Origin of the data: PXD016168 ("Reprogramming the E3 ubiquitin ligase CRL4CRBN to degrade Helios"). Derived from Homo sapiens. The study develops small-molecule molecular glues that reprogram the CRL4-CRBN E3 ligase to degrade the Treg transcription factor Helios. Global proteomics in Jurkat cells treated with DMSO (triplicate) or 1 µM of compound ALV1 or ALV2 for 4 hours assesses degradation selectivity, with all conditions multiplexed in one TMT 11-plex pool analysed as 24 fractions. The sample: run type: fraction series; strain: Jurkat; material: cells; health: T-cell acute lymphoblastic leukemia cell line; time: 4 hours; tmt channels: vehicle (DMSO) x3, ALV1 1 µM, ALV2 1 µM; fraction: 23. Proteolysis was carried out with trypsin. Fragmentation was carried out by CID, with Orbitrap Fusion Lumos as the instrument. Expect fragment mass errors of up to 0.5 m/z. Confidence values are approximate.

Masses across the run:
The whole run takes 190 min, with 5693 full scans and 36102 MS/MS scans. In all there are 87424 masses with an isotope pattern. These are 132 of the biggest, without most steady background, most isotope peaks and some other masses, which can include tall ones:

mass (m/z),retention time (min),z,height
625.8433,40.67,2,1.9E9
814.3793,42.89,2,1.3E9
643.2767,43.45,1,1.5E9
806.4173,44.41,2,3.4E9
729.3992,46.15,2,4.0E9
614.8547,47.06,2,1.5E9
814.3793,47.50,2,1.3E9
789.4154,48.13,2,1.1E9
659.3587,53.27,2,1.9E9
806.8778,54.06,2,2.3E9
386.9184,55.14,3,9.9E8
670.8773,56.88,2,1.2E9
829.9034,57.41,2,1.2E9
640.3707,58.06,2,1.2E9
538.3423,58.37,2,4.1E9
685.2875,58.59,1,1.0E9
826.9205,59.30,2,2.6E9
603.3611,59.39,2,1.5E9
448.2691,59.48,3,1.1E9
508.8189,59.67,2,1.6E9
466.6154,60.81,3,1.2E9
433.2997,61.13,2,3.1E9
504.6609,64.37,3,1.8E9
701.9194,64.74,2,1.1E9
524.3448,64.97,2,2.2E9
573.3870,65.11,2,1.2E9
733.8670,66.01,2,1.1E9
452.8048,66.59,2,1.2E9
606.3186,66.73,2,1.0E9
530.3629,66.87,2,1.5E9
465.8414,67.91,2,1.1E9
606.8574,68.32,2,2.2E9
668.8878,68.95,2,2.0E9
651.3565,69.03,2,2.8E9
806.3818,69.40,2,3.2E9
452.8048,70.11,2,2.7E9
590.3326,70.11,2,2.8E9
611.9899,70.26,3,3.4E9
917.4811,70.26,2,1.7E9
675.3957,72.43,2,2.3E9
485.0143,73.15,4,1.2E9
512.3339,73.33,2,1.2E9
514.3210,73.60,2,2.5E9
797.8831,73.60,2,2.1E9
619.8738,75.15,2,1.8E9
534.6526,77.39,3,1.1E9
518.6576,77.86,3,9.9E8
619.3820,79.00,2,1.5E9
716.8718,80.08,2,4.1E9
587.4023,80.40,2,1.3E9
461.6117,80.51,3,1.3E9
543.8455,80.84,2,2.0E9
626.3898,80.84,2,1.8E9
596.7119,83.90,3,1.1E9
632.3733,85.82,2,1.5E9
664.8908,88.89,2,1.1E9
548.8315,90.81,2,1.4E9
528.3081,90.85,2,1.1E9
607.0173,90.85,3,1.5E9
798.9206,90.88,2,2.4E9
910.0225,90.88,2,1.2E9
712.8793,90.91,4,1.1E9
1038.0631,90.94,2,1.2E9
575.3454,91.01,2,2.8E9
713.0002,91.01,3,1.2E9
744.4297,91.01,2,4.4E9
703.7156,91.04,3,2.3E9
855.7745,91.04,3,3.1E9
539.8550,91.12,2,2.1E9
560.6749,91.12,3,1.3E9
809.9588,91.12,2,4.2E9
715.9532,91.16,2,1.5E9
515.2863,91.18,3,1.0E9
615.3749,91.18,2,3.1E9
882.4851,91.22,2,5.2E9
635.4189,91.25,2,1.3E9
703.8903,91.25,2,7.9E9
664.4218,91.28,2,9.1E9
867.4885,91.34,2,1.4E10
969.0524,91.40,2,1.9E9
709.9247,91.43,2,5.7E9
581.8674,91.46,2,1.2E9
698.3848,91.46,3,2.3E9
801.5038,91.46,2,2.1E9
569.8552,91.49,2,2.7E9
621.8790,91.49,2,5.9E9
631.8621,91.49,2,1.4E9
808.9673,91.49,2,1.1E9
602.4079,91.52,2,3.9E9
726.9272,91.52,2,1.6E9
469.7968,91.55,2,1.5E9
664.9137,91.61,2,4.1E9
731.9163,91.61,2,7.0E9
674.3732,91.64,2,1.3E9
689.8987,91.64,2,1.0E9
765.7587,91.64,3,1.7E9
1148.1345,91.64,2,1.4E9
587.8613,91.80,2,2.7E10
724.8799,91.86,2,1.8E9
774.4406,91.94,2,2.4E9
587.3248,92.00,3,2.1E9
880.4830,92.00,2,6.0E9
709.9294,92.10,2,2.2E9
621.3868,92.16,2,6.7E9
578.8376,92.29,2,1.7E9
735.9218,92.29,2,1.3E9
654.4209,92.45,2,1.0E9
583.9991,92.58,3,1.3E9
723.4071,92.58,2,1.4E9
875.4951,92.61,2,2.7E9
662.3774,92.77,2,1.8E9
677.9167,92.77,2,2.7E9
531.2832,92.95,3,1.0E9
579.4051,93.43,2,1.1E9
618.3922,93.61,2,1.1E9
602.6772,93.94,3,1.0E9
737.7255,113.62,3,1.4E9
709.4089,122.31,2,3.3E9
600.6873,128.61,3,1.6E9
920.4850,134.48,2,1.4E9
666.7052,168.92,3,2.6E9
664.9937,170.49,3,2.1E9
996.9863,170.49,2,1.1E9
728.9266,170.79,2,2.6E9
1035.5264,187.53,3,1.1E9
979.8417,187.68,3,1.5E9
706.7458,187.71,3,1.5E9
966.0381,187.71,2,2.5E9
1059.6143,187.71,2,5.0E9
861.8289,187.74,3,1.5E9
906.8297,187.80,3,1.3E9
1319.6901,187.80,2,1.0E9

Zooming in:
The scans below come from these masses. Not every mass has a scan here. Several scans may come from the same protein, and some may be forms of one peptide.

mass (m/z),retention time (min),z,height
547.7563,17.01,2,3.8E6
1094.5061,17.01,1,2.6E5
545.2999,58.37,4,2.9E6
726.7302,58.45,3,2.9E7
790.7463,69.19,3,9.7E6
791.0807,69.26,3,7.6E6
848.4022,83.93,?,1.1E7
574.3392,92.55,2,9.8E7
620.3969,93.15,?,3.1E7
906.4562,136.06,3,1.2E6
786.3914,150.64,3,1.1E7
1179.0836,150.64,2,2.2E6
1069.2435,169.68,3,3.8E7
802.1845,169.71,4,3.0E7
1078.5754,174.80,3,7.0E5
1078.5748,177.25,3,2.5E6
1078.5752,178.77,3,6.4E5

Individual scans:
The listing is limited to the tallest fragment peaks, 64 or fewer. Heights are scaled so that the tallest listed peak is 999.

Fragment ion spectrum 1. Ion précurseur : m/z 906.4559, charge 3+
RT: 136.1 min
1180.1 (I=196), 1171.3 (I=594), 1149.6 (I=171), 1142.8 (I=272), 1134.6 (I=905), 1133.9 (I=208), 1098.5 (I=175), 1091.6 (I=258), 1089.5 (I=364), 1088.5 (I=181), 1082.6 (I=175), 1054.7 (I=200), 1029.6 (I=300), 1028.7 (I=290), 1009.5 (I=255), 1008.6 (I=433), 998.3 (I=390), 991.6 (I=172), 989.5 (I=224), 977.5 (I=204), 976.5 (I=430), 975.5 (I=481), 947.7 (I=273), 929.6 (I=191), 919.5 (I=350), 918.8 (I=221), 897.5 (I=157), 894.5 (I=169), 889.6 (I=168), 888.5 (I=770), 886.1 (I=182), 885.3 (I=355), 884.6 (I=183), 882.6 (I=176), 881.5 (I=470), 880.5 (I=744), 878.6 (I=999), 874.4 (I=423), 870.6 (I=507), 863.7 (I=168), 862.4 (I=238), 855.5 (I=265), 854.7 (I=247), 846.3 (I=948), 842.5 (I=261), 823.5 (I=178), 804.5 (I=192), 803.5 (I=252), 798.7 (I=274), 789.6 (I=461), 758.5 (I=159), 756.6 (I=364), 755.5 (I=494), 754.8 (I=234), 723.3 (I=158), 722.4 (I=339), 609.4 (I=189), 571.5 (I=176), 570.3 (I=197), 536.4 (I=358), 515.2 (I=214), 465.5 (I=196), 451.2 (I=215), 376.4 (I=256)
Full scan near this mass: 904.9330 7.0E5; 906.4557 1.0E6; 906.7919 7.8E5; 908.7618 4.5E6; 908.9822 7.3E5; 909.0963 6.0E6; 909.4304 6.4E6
Ions assigned: no assignments
Hits: unknown

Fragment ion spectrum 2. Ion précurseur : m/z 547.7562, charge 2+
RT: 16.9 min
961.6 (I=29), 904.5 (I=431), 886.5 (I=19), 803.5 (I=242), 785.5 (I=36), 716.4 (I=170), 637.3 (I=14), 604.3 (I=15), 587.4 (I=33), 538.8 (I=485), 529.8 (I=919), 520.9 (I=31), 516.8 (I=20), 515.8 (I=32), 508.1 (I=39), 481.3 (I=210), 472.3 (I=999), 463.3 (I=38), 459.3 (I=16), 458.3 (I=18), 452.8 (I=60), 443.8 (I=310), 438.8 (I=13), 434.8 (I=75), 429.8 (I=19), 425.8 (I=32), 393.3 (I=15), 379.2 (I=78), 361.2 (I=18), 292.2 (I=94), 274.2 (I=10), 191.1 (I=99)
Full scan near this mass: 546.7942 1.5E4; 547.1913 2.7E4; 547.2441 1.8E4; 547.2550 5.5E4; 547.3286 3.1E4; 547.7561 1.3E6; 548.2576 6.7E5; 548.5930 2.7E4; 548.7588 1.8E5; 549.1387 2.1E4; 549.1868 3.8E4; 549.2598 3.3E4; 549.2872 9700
Ions assigned:
191.1  y2
274.2  y3-H2O
292.2  y3
361.2  y4-H2O
379.2  y4
458.3  b2
538.8  precursor-H2O 2+
587.4  b3
716.4  b4
785.5  b5-H2O
803.5  b5
886.5  b6-H2O
904.5  b6
961.6  b7
Hits: {"[TMT6plex]-VEEESTGD": "99%"}
From: Wings apart-like protein homolog (WAPL, Q7Z5K2)

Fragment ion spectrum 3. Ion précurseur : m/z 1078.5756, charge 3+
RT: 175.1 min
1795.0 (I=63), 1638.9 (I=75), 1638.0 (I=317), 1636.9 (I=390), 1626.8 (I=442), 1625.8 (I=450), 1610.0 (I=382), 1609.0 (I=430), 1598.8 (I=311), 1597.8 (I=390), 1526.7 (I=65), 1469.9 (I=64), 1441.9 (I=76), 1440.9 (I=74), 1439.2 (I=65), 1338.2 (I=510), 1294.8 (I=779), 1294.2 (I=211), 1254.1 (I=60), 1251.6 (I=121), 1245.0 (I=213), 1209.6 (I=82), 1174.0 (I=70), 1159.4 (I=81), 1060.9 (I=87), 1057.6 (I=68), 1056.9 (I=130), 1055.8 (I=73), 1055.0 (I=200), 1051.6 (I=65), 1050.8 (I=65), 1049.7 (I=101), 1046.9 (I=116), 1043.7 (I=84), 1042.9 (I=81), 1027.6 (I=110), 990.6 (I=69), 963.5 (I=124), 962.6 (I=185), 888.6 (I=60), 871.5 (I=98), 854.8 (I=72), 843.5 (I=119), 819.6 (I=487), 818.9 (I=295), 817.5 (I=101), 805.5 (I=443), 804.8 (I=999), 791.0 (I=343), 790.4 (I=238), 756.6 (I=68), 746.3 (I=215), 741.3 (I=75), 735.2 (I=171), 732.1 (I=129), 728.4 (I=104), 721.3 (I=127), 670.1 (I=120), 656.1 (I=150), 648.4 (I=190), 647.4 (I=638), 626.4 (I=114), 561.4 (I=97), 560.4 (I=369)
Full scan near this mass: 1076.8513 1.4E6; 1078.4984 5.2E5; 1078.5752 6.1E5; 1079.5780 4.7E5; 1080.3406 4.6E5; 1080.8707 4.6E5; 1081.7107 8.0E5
Ions assigned:
560.4  y3
561.4  y3 13C
647.4  y4
648.4  y4 13C
721.3  y13 2+
728.4  b4
756.6  y14 2+
804.8  y15 2+
817.5  y6
843.5  b5
854.8  y16 2+
871.5  y7-NH3
888.6  y7
962.6  y18 2+
1027.6  b7
1294.2  b24 2+
1338.2  b25 2+
1439.2  y27 2+
1440.9  y13
1441.9  y13 13C
1526.7  b12
1597.8  a13
1609.0  y15
1610.0  y15 13C
1625.8  b13
1626.8  b13 13C
Hits: {"[TMT6plex]-QPSWDPSPVSS[Formyl]TVPAPSPLSAAAVSPSK[TMT6plex]": "35%", "[TMT6plex]-QPSWDPSPVSST[Formyl]VPAPSPLSAAAVSPSK[TMT6plex]": "20%", "[TMT6plex]-QPSWDPS[Formyl]PVSSTVPAPSPLSAAAVSPSK[TMT6plex]": "10%", "[TMT6plex]-QPSWDPSPVSSTVPAPS[Formyl]PLSAAAVSPSK[TMT6plex]": "5%"}
From: Reticulon-4 (RTN4, Q9NQC3), if the peptide is right

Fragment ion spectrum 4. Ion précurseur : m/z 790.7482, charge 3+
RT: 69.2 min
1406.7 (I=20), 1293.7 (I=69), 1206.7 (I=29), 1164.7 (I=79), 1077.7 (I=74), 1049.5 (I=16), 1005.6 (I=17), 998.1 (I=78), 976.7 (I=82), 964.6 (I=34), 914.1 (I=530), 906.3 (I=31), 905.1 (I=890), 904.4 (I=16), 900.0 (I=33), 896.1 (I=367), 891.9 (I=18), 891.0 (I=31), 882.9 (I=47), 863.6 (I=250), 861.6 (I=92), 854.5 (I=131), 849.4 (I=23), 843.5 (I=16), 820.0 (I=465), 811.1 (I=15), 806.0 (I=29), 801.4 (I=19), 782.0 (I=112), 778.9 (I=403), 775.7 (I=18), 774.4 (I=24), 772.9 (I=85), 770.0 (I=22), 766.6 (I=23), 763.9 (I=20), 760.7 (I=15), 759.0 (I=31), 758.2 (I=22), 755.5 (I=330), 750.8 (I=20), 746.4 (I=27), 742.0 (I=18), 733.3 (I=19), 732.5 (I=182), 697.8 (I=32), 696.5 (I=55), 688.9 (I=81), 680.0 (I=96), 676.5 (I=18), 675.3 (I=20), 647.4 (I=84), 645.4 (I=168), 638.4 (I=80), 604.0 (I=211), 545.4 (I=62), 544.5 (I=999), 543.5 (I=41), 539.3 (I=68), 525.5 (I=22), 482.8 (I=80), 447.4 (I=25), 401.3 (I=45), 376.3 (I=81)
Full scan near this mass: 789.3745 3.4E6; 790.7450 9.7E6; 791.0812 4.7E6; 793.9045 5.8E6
Ions assigned:
376.3  y1
401.3  b5 2+
447.4  y2
482.8  b6 2+
544.5  y3
545.4  y3 13C
604.0  b8 2+
645.4  y4
647.4  y10 2+ or b9 2+
688.9  b10-H2O 2+
732.5  y5
733.3  y5 13C
746.4  b11-H2O 2+
755.5  b11 2+
820.0  b12 2+
854.5  b13-H2O 2+
861.6  y6
863.6  b13 2+
905.1  b14-H2O 2+
914.1  b14 2+
964.6  b6
976.7  y7
998.1  b16 2+
1164.7  y9
1206.7  b8
Hits: {"[TMT6plex]-GITHYYIESTDESTPAK[TMT6plex]": "99%"}
From: FHF complex subunit HOOK-interacting protein 2B (FHIP2B, Q86V87)

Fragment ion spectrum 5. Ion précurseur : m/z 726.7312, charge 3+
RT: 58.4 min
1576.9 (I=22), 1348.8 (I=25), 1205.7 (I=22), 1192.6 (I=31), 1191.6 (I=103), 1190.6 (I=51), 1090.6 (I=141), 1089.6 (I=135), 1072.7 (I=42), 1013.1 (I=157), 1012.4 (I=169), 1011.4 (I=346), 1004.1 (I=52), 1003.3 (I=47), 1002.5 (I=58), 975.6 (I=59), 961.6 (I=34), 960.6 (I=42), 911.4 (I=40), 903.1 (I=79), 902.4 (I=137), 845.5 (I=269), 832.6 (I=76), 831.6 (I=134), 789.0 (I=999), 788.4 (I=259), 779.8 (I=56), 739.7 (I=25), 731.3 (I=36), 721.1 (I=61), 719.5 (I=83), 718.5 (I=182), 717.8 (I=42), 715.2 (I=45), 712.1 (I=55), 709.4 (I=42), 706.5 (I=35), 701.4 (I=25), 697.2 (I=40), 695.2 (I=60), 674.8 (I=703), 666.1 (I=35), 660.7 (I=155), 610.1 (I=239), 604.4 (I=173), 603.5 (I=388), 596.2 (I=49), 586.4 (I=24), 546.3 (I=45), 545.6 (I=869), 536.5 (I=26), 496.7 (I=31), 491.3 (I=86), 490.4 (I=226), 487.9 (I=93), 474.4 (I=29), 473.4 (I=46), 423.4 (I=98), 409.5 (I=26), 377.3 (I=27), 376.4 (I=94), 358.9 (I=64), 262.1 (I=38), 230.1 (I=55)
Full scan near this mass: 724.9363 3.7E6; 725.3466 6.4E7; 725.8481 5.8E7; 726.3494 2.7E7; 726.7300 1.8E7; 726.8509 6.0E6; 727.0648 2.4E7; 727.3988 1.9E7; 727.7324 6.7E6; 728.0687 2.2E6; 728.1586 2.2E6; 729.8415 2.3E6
Ions assigned:
358.9  b2 2+
376.4  y1
377.3  y1 13C
423.4  b3 2+
473.4  y2-NH3
487.9  b4 2+
490.4  y2
491.3  y2 13C
545.6  y7 2+ or b5 2+
586.4  y3-NH3
603.5  y3
604.4  y3 13C
610.1  b6 2+
674.8  b7 2+
701.4  y4-NH3
718.5  y4
719.5  y4 13C
788.4  b9 2+
831.6  y5
832.6  y5 13C
902.4  b11 2+
960.6  y6
1089.6  y7 or b5
Hits: {"[TMT6plex]-K[TMT6plex]EEEDEELDLNK[TMT6plex]": "99%"}
From: Wings apart-like protein homolog (WAPL, Q7Z5K2)

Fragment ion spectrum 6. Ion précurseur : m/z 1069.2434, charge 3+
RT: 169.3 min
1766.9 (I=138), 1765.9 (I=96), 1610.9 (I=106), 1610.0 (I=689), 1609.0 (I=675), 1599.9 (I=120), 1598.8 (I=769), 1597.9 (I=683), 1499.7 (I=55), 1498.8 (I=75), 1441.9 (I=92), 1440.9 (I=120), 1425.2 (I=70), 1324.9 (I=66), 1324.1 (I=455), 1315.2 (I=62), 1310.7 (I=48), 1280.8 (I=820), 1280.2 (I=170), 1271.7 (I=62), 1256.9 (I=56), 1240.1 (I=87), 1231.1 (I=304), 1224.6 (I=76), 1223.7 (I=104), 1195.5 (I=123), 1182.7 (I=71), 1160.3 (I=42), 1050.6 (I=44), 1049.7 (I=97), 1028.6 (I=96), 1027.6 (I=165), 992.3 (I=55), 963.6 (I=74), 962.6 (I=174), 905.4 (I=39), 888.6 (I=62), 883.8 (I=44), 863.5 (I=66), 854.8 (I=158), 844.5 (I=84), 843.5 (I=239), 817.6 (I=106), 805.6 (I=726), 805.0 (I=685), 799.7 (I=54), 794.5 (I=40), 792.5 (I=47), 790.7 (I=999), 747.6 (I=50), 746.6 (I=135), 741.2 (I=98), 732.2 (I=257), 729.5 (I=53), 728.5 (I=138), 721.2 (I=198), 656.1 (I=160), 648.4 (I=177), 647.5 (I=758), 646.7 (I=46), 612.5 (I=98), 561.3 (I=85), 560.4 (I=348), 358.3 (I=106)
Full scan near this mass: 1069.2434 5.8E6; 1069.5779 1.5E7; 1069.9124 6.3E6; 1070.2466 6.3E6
Ions assigned:
358.3  b1
560.4  y3
561.3  y3 13C
612.5  b9 2+
647.5  y4
648.4  y4 13C
656.1  b10 2+
721.2  y13 2+
728.5  b4
746.6  y5
805.0  y15 2+
817.6  y6
843.5  b5
844.5  b5 13C
854.8  y16 2+
883.8  b15 2+
888.6  y7
905.4  y17 2+
992.3  y19 2+
1027.6  b7
1028.6  b7 13C
1195.5  b22 2+
1223.7  b9
1224.6  b9 13C
1231.1  b23 2+
1240.1  y24 2+
1256.9  y11
1280.2  b24 2+
1310.7  b10
1324.1  b25 2+
1440.9  y13
1441.9  y13 13C
1498.8  b12
1499.7  b12 13C
1597.9  b13
1598.8  b13 13C
1609.0  y15
1610.0  y15 13C
1765.9  b15
Hits: {"[TMT6plex]-QPSWDPSPVSSTVPAPSPLSAAAVSPSK[TMT6plex]": "99%"}
From: Reticulon-4 (RTN4, Q9NQC3)

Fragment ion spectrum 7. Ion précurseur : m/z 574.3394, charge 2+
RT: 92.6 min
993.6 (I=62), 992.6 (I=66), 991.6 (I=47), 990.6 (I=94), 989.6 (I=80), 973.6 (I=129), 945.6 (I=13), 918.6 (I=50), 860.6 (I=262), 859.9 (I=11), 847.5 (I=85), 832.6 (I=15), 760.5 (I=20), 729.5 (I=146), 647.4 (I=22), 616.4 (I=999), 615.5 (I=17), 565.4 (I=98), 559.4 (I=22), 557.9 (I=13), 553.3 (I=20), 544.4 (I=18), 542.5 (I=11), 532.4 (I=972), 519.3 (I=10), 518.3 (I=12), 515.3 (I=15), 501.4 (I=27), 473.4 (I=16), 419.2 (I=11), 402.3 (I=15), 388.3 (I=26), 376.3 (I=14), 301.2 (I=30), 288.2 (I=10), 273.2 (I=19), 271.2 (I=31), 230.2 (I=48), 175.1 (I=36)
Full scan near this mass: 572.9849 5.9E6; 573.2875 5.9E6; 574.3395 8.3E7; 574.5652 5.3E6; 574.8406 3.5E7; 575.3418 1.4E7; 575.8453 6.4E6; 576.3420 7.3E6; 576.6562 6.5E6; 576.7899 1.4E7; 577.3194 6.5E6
Ions assigned:
175.1  y1
271.2  y2-NH3
301.2  b1
388.3  b2
473.4  a3
501.4  b3
532.4  y4
565.4  precursor-H2O 2+
616.4  b4
647.4  y5
729.5  b5
760.5  y6
847.5  y7
860.6  b6
973.6  b7
Hits: {"[TMT6plex]-ASLDLMIR": "99%"}
From: Wings apart-like protein homolog (WAPL, Q7Z5K2)

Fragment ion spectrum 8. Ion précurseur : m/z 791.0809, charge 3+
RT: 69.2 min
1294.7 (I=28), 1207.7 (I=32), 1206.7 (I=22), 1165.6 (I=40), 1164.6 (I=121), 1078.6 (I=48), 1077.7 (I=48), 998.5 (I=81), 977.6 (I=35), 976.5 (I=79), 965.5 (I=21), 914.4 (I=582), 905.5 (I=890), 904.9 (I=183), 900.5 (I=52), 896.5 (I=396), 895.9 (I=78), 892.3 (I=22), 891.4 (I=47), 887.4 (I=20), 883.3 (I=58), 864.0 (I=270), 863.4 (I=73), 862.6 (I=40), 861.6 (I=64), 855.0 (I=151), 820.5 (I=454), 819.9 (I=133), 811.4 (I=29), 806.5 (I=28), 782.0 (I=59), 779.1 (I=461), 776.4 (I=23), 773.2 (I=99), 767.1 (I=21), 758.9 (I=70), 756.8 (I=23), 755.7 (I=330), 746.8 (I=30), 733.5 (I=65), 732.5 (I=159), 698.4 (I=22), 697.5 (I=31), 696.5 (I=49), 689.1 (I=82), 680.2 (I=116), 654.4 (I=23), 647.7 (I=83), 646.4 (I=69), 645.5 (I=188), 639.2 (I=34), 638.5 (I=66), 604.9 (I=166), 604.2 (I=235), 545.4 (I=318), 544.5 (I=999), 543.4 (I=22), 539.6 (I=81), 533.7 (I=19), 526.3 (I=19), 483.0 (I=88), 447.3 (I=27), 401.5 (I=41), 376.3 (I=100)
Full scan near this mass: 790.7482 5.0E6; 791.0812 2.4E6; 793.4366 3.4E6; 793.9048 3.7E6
Ions assigned:
376.3  y1
447.3  y2
483.0  b6 2+
526.3  y3-H2O
539.6  y8 2+ or b7 2+
544.5  y3
545.4  y3 13C
604.2  b8 2+
645.5  y4
646.4  y4 13C
647.7  y10 2+ or b9 2+
689.1  b10-H2O 2+
732.5  y5
733.5  y5 13C
755.7  b11 2+
819.9  b12 2+
861.6  y6
862.6  y6 13C
863.4  b13 2+
904.9  b14-H2O 2+
914.4  b14 2+
976.5  y7
977.6  y7 13C
998.5  b16 2+
1164.6  y9
1165.6  y9 13C
1206.7  b8
Hits: {"[TMT6plex]-GITHYYIESTDESTPAK[TMT6plex] selected as M+1": "99%"}
From: FHF complex subunit HOOK-interacting protein 2B (FHIP2B, Q86V87)

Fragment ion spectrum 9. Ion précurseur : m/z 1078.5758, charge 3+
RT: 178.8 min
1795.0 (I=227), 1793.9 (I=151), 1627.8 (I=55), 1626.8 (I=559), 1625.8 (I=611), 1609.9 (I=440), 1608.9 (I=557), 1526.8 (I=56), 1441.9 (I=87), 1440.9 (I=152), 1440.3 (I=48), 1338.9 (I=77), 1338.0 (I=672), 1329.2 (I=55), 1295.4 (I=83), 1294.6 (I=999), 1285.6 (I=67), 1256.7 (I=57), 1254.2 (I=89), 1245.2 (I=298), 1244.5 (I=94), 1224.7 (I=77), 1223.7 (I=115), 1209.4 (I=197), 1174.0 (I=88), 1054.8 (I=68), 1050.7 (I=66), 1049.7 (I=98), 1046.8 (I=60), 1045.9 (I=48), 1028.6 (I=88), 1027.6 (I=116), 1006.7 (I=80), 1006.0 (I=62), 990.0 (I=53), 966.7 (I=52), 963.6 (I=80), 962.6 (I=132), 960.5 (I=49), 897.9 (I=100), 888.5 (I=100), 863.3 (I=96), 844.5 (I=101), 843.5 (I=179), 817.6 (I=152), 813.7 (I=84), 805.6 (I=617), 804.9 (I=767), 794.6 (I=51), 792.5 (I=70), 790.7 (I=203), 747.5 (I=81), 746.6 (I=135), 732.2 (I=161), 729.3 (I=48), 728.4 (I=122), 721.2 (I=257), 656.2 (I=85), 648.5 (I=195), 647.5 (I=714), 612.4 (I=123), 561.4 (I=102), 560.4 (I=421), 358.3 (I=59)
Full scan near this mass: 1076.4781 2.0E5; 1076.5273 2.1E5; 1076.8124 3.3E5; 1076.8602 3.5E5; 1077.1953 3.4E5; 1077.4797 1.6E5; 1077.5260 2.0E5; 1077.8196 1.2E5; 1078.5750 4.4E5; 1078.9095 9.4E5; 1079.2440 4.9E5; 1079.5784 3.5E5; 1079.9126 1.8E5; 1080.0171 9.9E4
Ions assigned:
560.4  y3
561.4  y3 13C
612.4  b9 2+
647.5  y4
648.5  y4 13C
721.2  y13 2+
728.4  b4
729.3  b4 13C
746.6  y5
747.5  y5 13C
804.9  y15 2+
817.6  y6
843.5  b5
844.5  b5 13C
888.5  y7
897.9  b15 2+
962.6  y18 2+
1006.0  y19 2+
1027.6  b7
1028.6  b7 13C
1174.0  b21 2+
1209.4  b22 2+
1223.7  b9
1224.7  b9 13C
1256.7  y11
1294.6  b24 2+
1338.0  b25 2+
1440.9  y13
1441.9  y13 13C
1526.8  b12
1608.9  y15
1609.9  y15 13C
1625.8  b13
1626.8  b13 13C
1793.9  b15
Hits: {"[TMT6plex]-QPSWDPSPVSS[Formyl]TVPAPSPLSAAAVSPSK[TMT6plex]": "45%", "[TMT6plex]-QPSWDPSPVSST[Formyl]VPAPSPLSAAAVSPSK[TMT6plex]": "25%", "[TMT6plex]-QPSWDPSPVS[Formyl]STVPAPSPLSAAAVSPSK[TMT6plex]": "20%"}
From: Reticulon-4 (RTN4, Q9NQC3)

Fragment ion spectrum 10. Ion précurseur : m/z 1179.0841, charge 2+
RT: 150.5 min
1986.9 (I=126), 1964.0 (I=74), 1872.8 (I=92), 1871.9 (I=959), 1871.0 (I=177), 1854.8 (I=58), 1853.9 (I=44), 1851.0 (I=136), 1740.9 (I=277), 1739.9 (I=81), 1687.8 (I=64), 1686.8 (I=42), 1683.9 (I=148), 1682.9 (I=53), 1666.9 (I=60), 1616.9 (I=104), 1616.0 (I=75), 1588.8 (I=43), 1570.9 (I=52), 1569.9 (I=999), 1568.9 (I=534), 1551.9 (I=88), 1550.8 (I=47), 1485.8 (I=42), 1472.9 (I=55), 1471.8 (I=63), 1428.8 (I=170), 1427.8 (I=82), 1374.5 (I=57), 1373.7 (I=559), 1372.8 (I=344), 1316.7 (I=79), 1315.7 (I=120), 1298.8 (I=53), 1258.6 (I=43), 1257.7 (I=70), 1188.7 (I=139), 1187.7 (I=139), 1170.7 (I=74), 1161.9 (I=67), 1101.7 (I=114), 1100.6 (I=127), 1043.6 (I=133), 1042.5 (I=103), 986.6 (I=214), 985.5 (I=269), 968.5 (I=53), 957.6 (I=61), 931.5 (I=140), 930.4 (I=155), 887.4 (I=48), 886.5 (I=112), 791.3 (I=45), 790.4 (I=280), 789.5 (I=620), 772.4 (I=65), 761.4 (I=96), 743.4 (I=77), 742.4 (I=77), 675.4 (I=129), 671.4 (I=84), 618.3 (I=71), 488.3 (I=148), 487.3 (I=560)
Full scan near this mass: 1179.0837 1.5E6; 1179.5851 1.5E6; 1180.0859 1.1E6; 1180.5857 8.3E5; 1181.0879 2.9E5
Ions assigned:
487.3  b3
488.3  b3 13C
618.3  b4
671.4  y5
675.4  b5
742.4  y6
761.4  a6
772.4  b6-NH3
789.5  b6
790.4  b6 13C
886.5  b7
887.4  b7 13C
930.4  y8
957.6  a8
968.5  b8-NH3
985.5  b8
986.6  b8 13C
1042.5  b9
1043.6  y9
1100.6  y10
1187.7  y11
1257.7  b11
1258.6  b11 13C
1298.8  y12-NH3
1315.7  y12
1316.7  y12 13C
1372.8  y13
1427.8  b13
1471.8  y14
1472.9  y14 13C
1550.8  y15-H2O
1551.9  y15-NH3
1568.9  y15
1616.0  b15
1682.9  y16
1686.8  b16
1739.9  y17
1853.9  y18-NH3
1854.8  y18-NH3 13C
1871.0  y18
Hits: {"[TMT6plex]-AADMGNPVGQSGLGMAYLYGR": "99%"}
From: Protein sel-1 homolog 1 (SEL1L, Q9UBV2)

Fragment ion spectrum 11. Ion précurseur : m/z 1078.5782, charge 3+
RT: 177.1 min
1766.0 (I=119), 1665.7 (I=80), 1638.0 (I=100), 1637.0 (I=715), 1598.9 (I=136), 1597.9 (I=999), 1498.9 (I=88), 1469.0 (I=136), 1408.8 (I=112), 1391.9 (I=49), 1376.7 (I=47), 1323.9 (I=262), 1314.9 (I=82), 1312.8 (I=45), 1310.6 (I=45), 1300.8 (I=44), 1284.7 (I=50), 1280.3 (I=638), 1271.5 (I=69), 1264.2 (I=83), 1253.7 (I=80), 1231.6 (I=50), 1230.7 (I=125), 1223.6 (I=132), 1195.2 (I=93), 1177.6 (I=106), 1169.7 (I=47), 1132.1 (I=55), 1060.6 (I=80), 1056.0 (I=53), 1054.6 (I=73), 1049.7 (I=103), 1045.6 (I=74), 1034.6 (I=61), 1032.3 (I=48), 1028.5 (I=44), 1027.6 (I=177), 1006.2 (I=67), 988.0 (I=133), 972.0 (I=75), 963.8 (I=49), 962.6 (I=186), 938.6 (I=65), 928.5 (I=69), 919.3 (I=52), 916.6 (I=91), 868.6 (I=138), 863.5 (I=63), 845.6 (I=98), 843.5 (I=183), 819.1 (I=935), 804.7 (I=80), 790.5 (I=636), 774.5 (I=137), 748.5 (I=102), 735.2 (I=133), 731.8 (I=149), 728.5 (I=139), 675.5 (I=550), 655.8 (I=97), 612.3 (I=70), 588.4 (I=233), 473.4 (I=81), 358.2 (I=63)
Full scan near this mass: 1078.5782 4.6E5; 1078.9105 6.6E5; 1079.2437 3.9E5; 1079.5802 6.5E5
Compared with scan 6, this peptide measures about 28.00 Da heavier. Recurring here: scan 6's b10, b12, b13, b15, b22 2+, b23 2+, b24 2+ and b25 2+. Shifted by that mass: that scan's y3 to 588.4, y4 to 675.5, y5 to 774.5, y6 to 845.6, y7 to 916.6.
Ions assigned:
358.2  b1
473.4  y2-H2O
588.4  y3
612.3  b9 2+
675.5  y4
728.5  b4
735.2  y13 2+
774.5  y5
819.1  y15 2+
843.5  b5
845.6  y6
868.6  y16 2+
916.6  y7
919.3  y17 2+
962.6  y18 2+
1006.2  y19 2+
1027.6  b7
1028.5  b7 13C
1169.7  y10-H2O
1195.2  b22 2+
1223.6  b9
1230.7  b23 2+
1253.7  y24 2+
1280.3  b24 2+
1284.7  y11
1310.6  b10
1314.9  b25-H2O 2+
1323.9  b25 2+
1469.0  y13
1498.9  b12
1597.9  b13
1598.9  b13 13C
1637.0  y15
1638.0  y15 13C
1766.0  b15
Hits: {"[TMT6plex]-QPSWDPSPVSSTVPAPSPLSAAAVSPS[Formyl]K[TMT6plex]": "90%"}
From: Reticulon-4 (RTN4, Q9NQC3)

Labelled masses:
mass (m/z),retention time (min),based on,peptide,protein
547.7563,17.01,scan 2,[TMT6plex]-VEEESTGD,WAPL
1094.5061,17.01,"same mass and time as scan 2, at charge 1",[TMT6plex]-VEEESTGD,WAPL
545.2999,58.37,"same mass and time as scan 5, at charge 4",[TMT6plex]-K[TMT6plex]EEEDEELDLNK[TMT6plex],WAPL
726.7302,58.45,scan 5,[TMT6plex]-K[TMT6plex]EEEDEELDLNK[TMT6plex],WAPL
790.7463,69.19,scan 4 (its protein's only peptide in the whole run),[TMT6plex]-GITHYYIESTDESTPAK[TMT6plex],FHIP2B (rests on one peptide)
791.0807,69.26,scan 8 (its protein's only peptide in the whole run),[TMT6plex]-GITHYYIESTDESTPAK[TMT6plex] selected as M+1,FHIP2B (rests on one peptide)
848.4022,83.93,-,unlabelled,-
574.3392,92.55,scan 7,[TMT6plex]-ASLDLMIR,WAPL
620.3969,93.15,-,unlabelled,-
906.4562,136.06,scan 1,unlabelled,-
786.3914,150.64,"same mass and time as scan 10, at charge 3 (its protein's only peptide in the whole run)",[TMT6plex]-AADMGNPVGQSGLGMAYLYGR,SEL1L (rests on one peptide)
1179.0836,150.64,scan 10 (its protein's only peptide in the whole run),[TMT6plex]-AADMGNPVGQSGLGMAYLYGR,SEL1L (rests on one peptide)
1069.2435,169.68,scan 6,[TMT6plex]-QPSWDPSPVSSTVPAPSPLSAAAVSPSK[TMT6plex],RTN4
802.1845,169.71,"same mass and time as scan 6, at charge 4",[TMT6plex]-QPSWDPSPVSSTVPAPSPLSAAAVSPSK[TMT6plex],RTN4
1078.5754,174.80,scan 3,[TMT6plex]-QPSWDPSPVSS[Formyl]TVPAPSPLSAAAVSPSK[TMT6plex] (only a guess),"RTN4, if the peptide is right"
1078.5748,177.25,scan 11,[TMT6plex]-QPSWDPSPVSSTVPAPSPLSAAAVSPS[Formyl]K[TMT6plex],RTN4
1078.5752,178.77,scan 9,[TMT6plex]-QPSWDPSPVSS[Formyl]TVPAPSPLSAAAVSPSK[TMT6plex] (site uncertain),RTN4

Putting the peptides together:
- Scans 2, 5 and 7: 3 peptides of Wings apart-like protein homolog (WAPL, Q7Z5K2). These scans cover residues 64-71, 739-746 and 1096-1107 of its 1190 residues.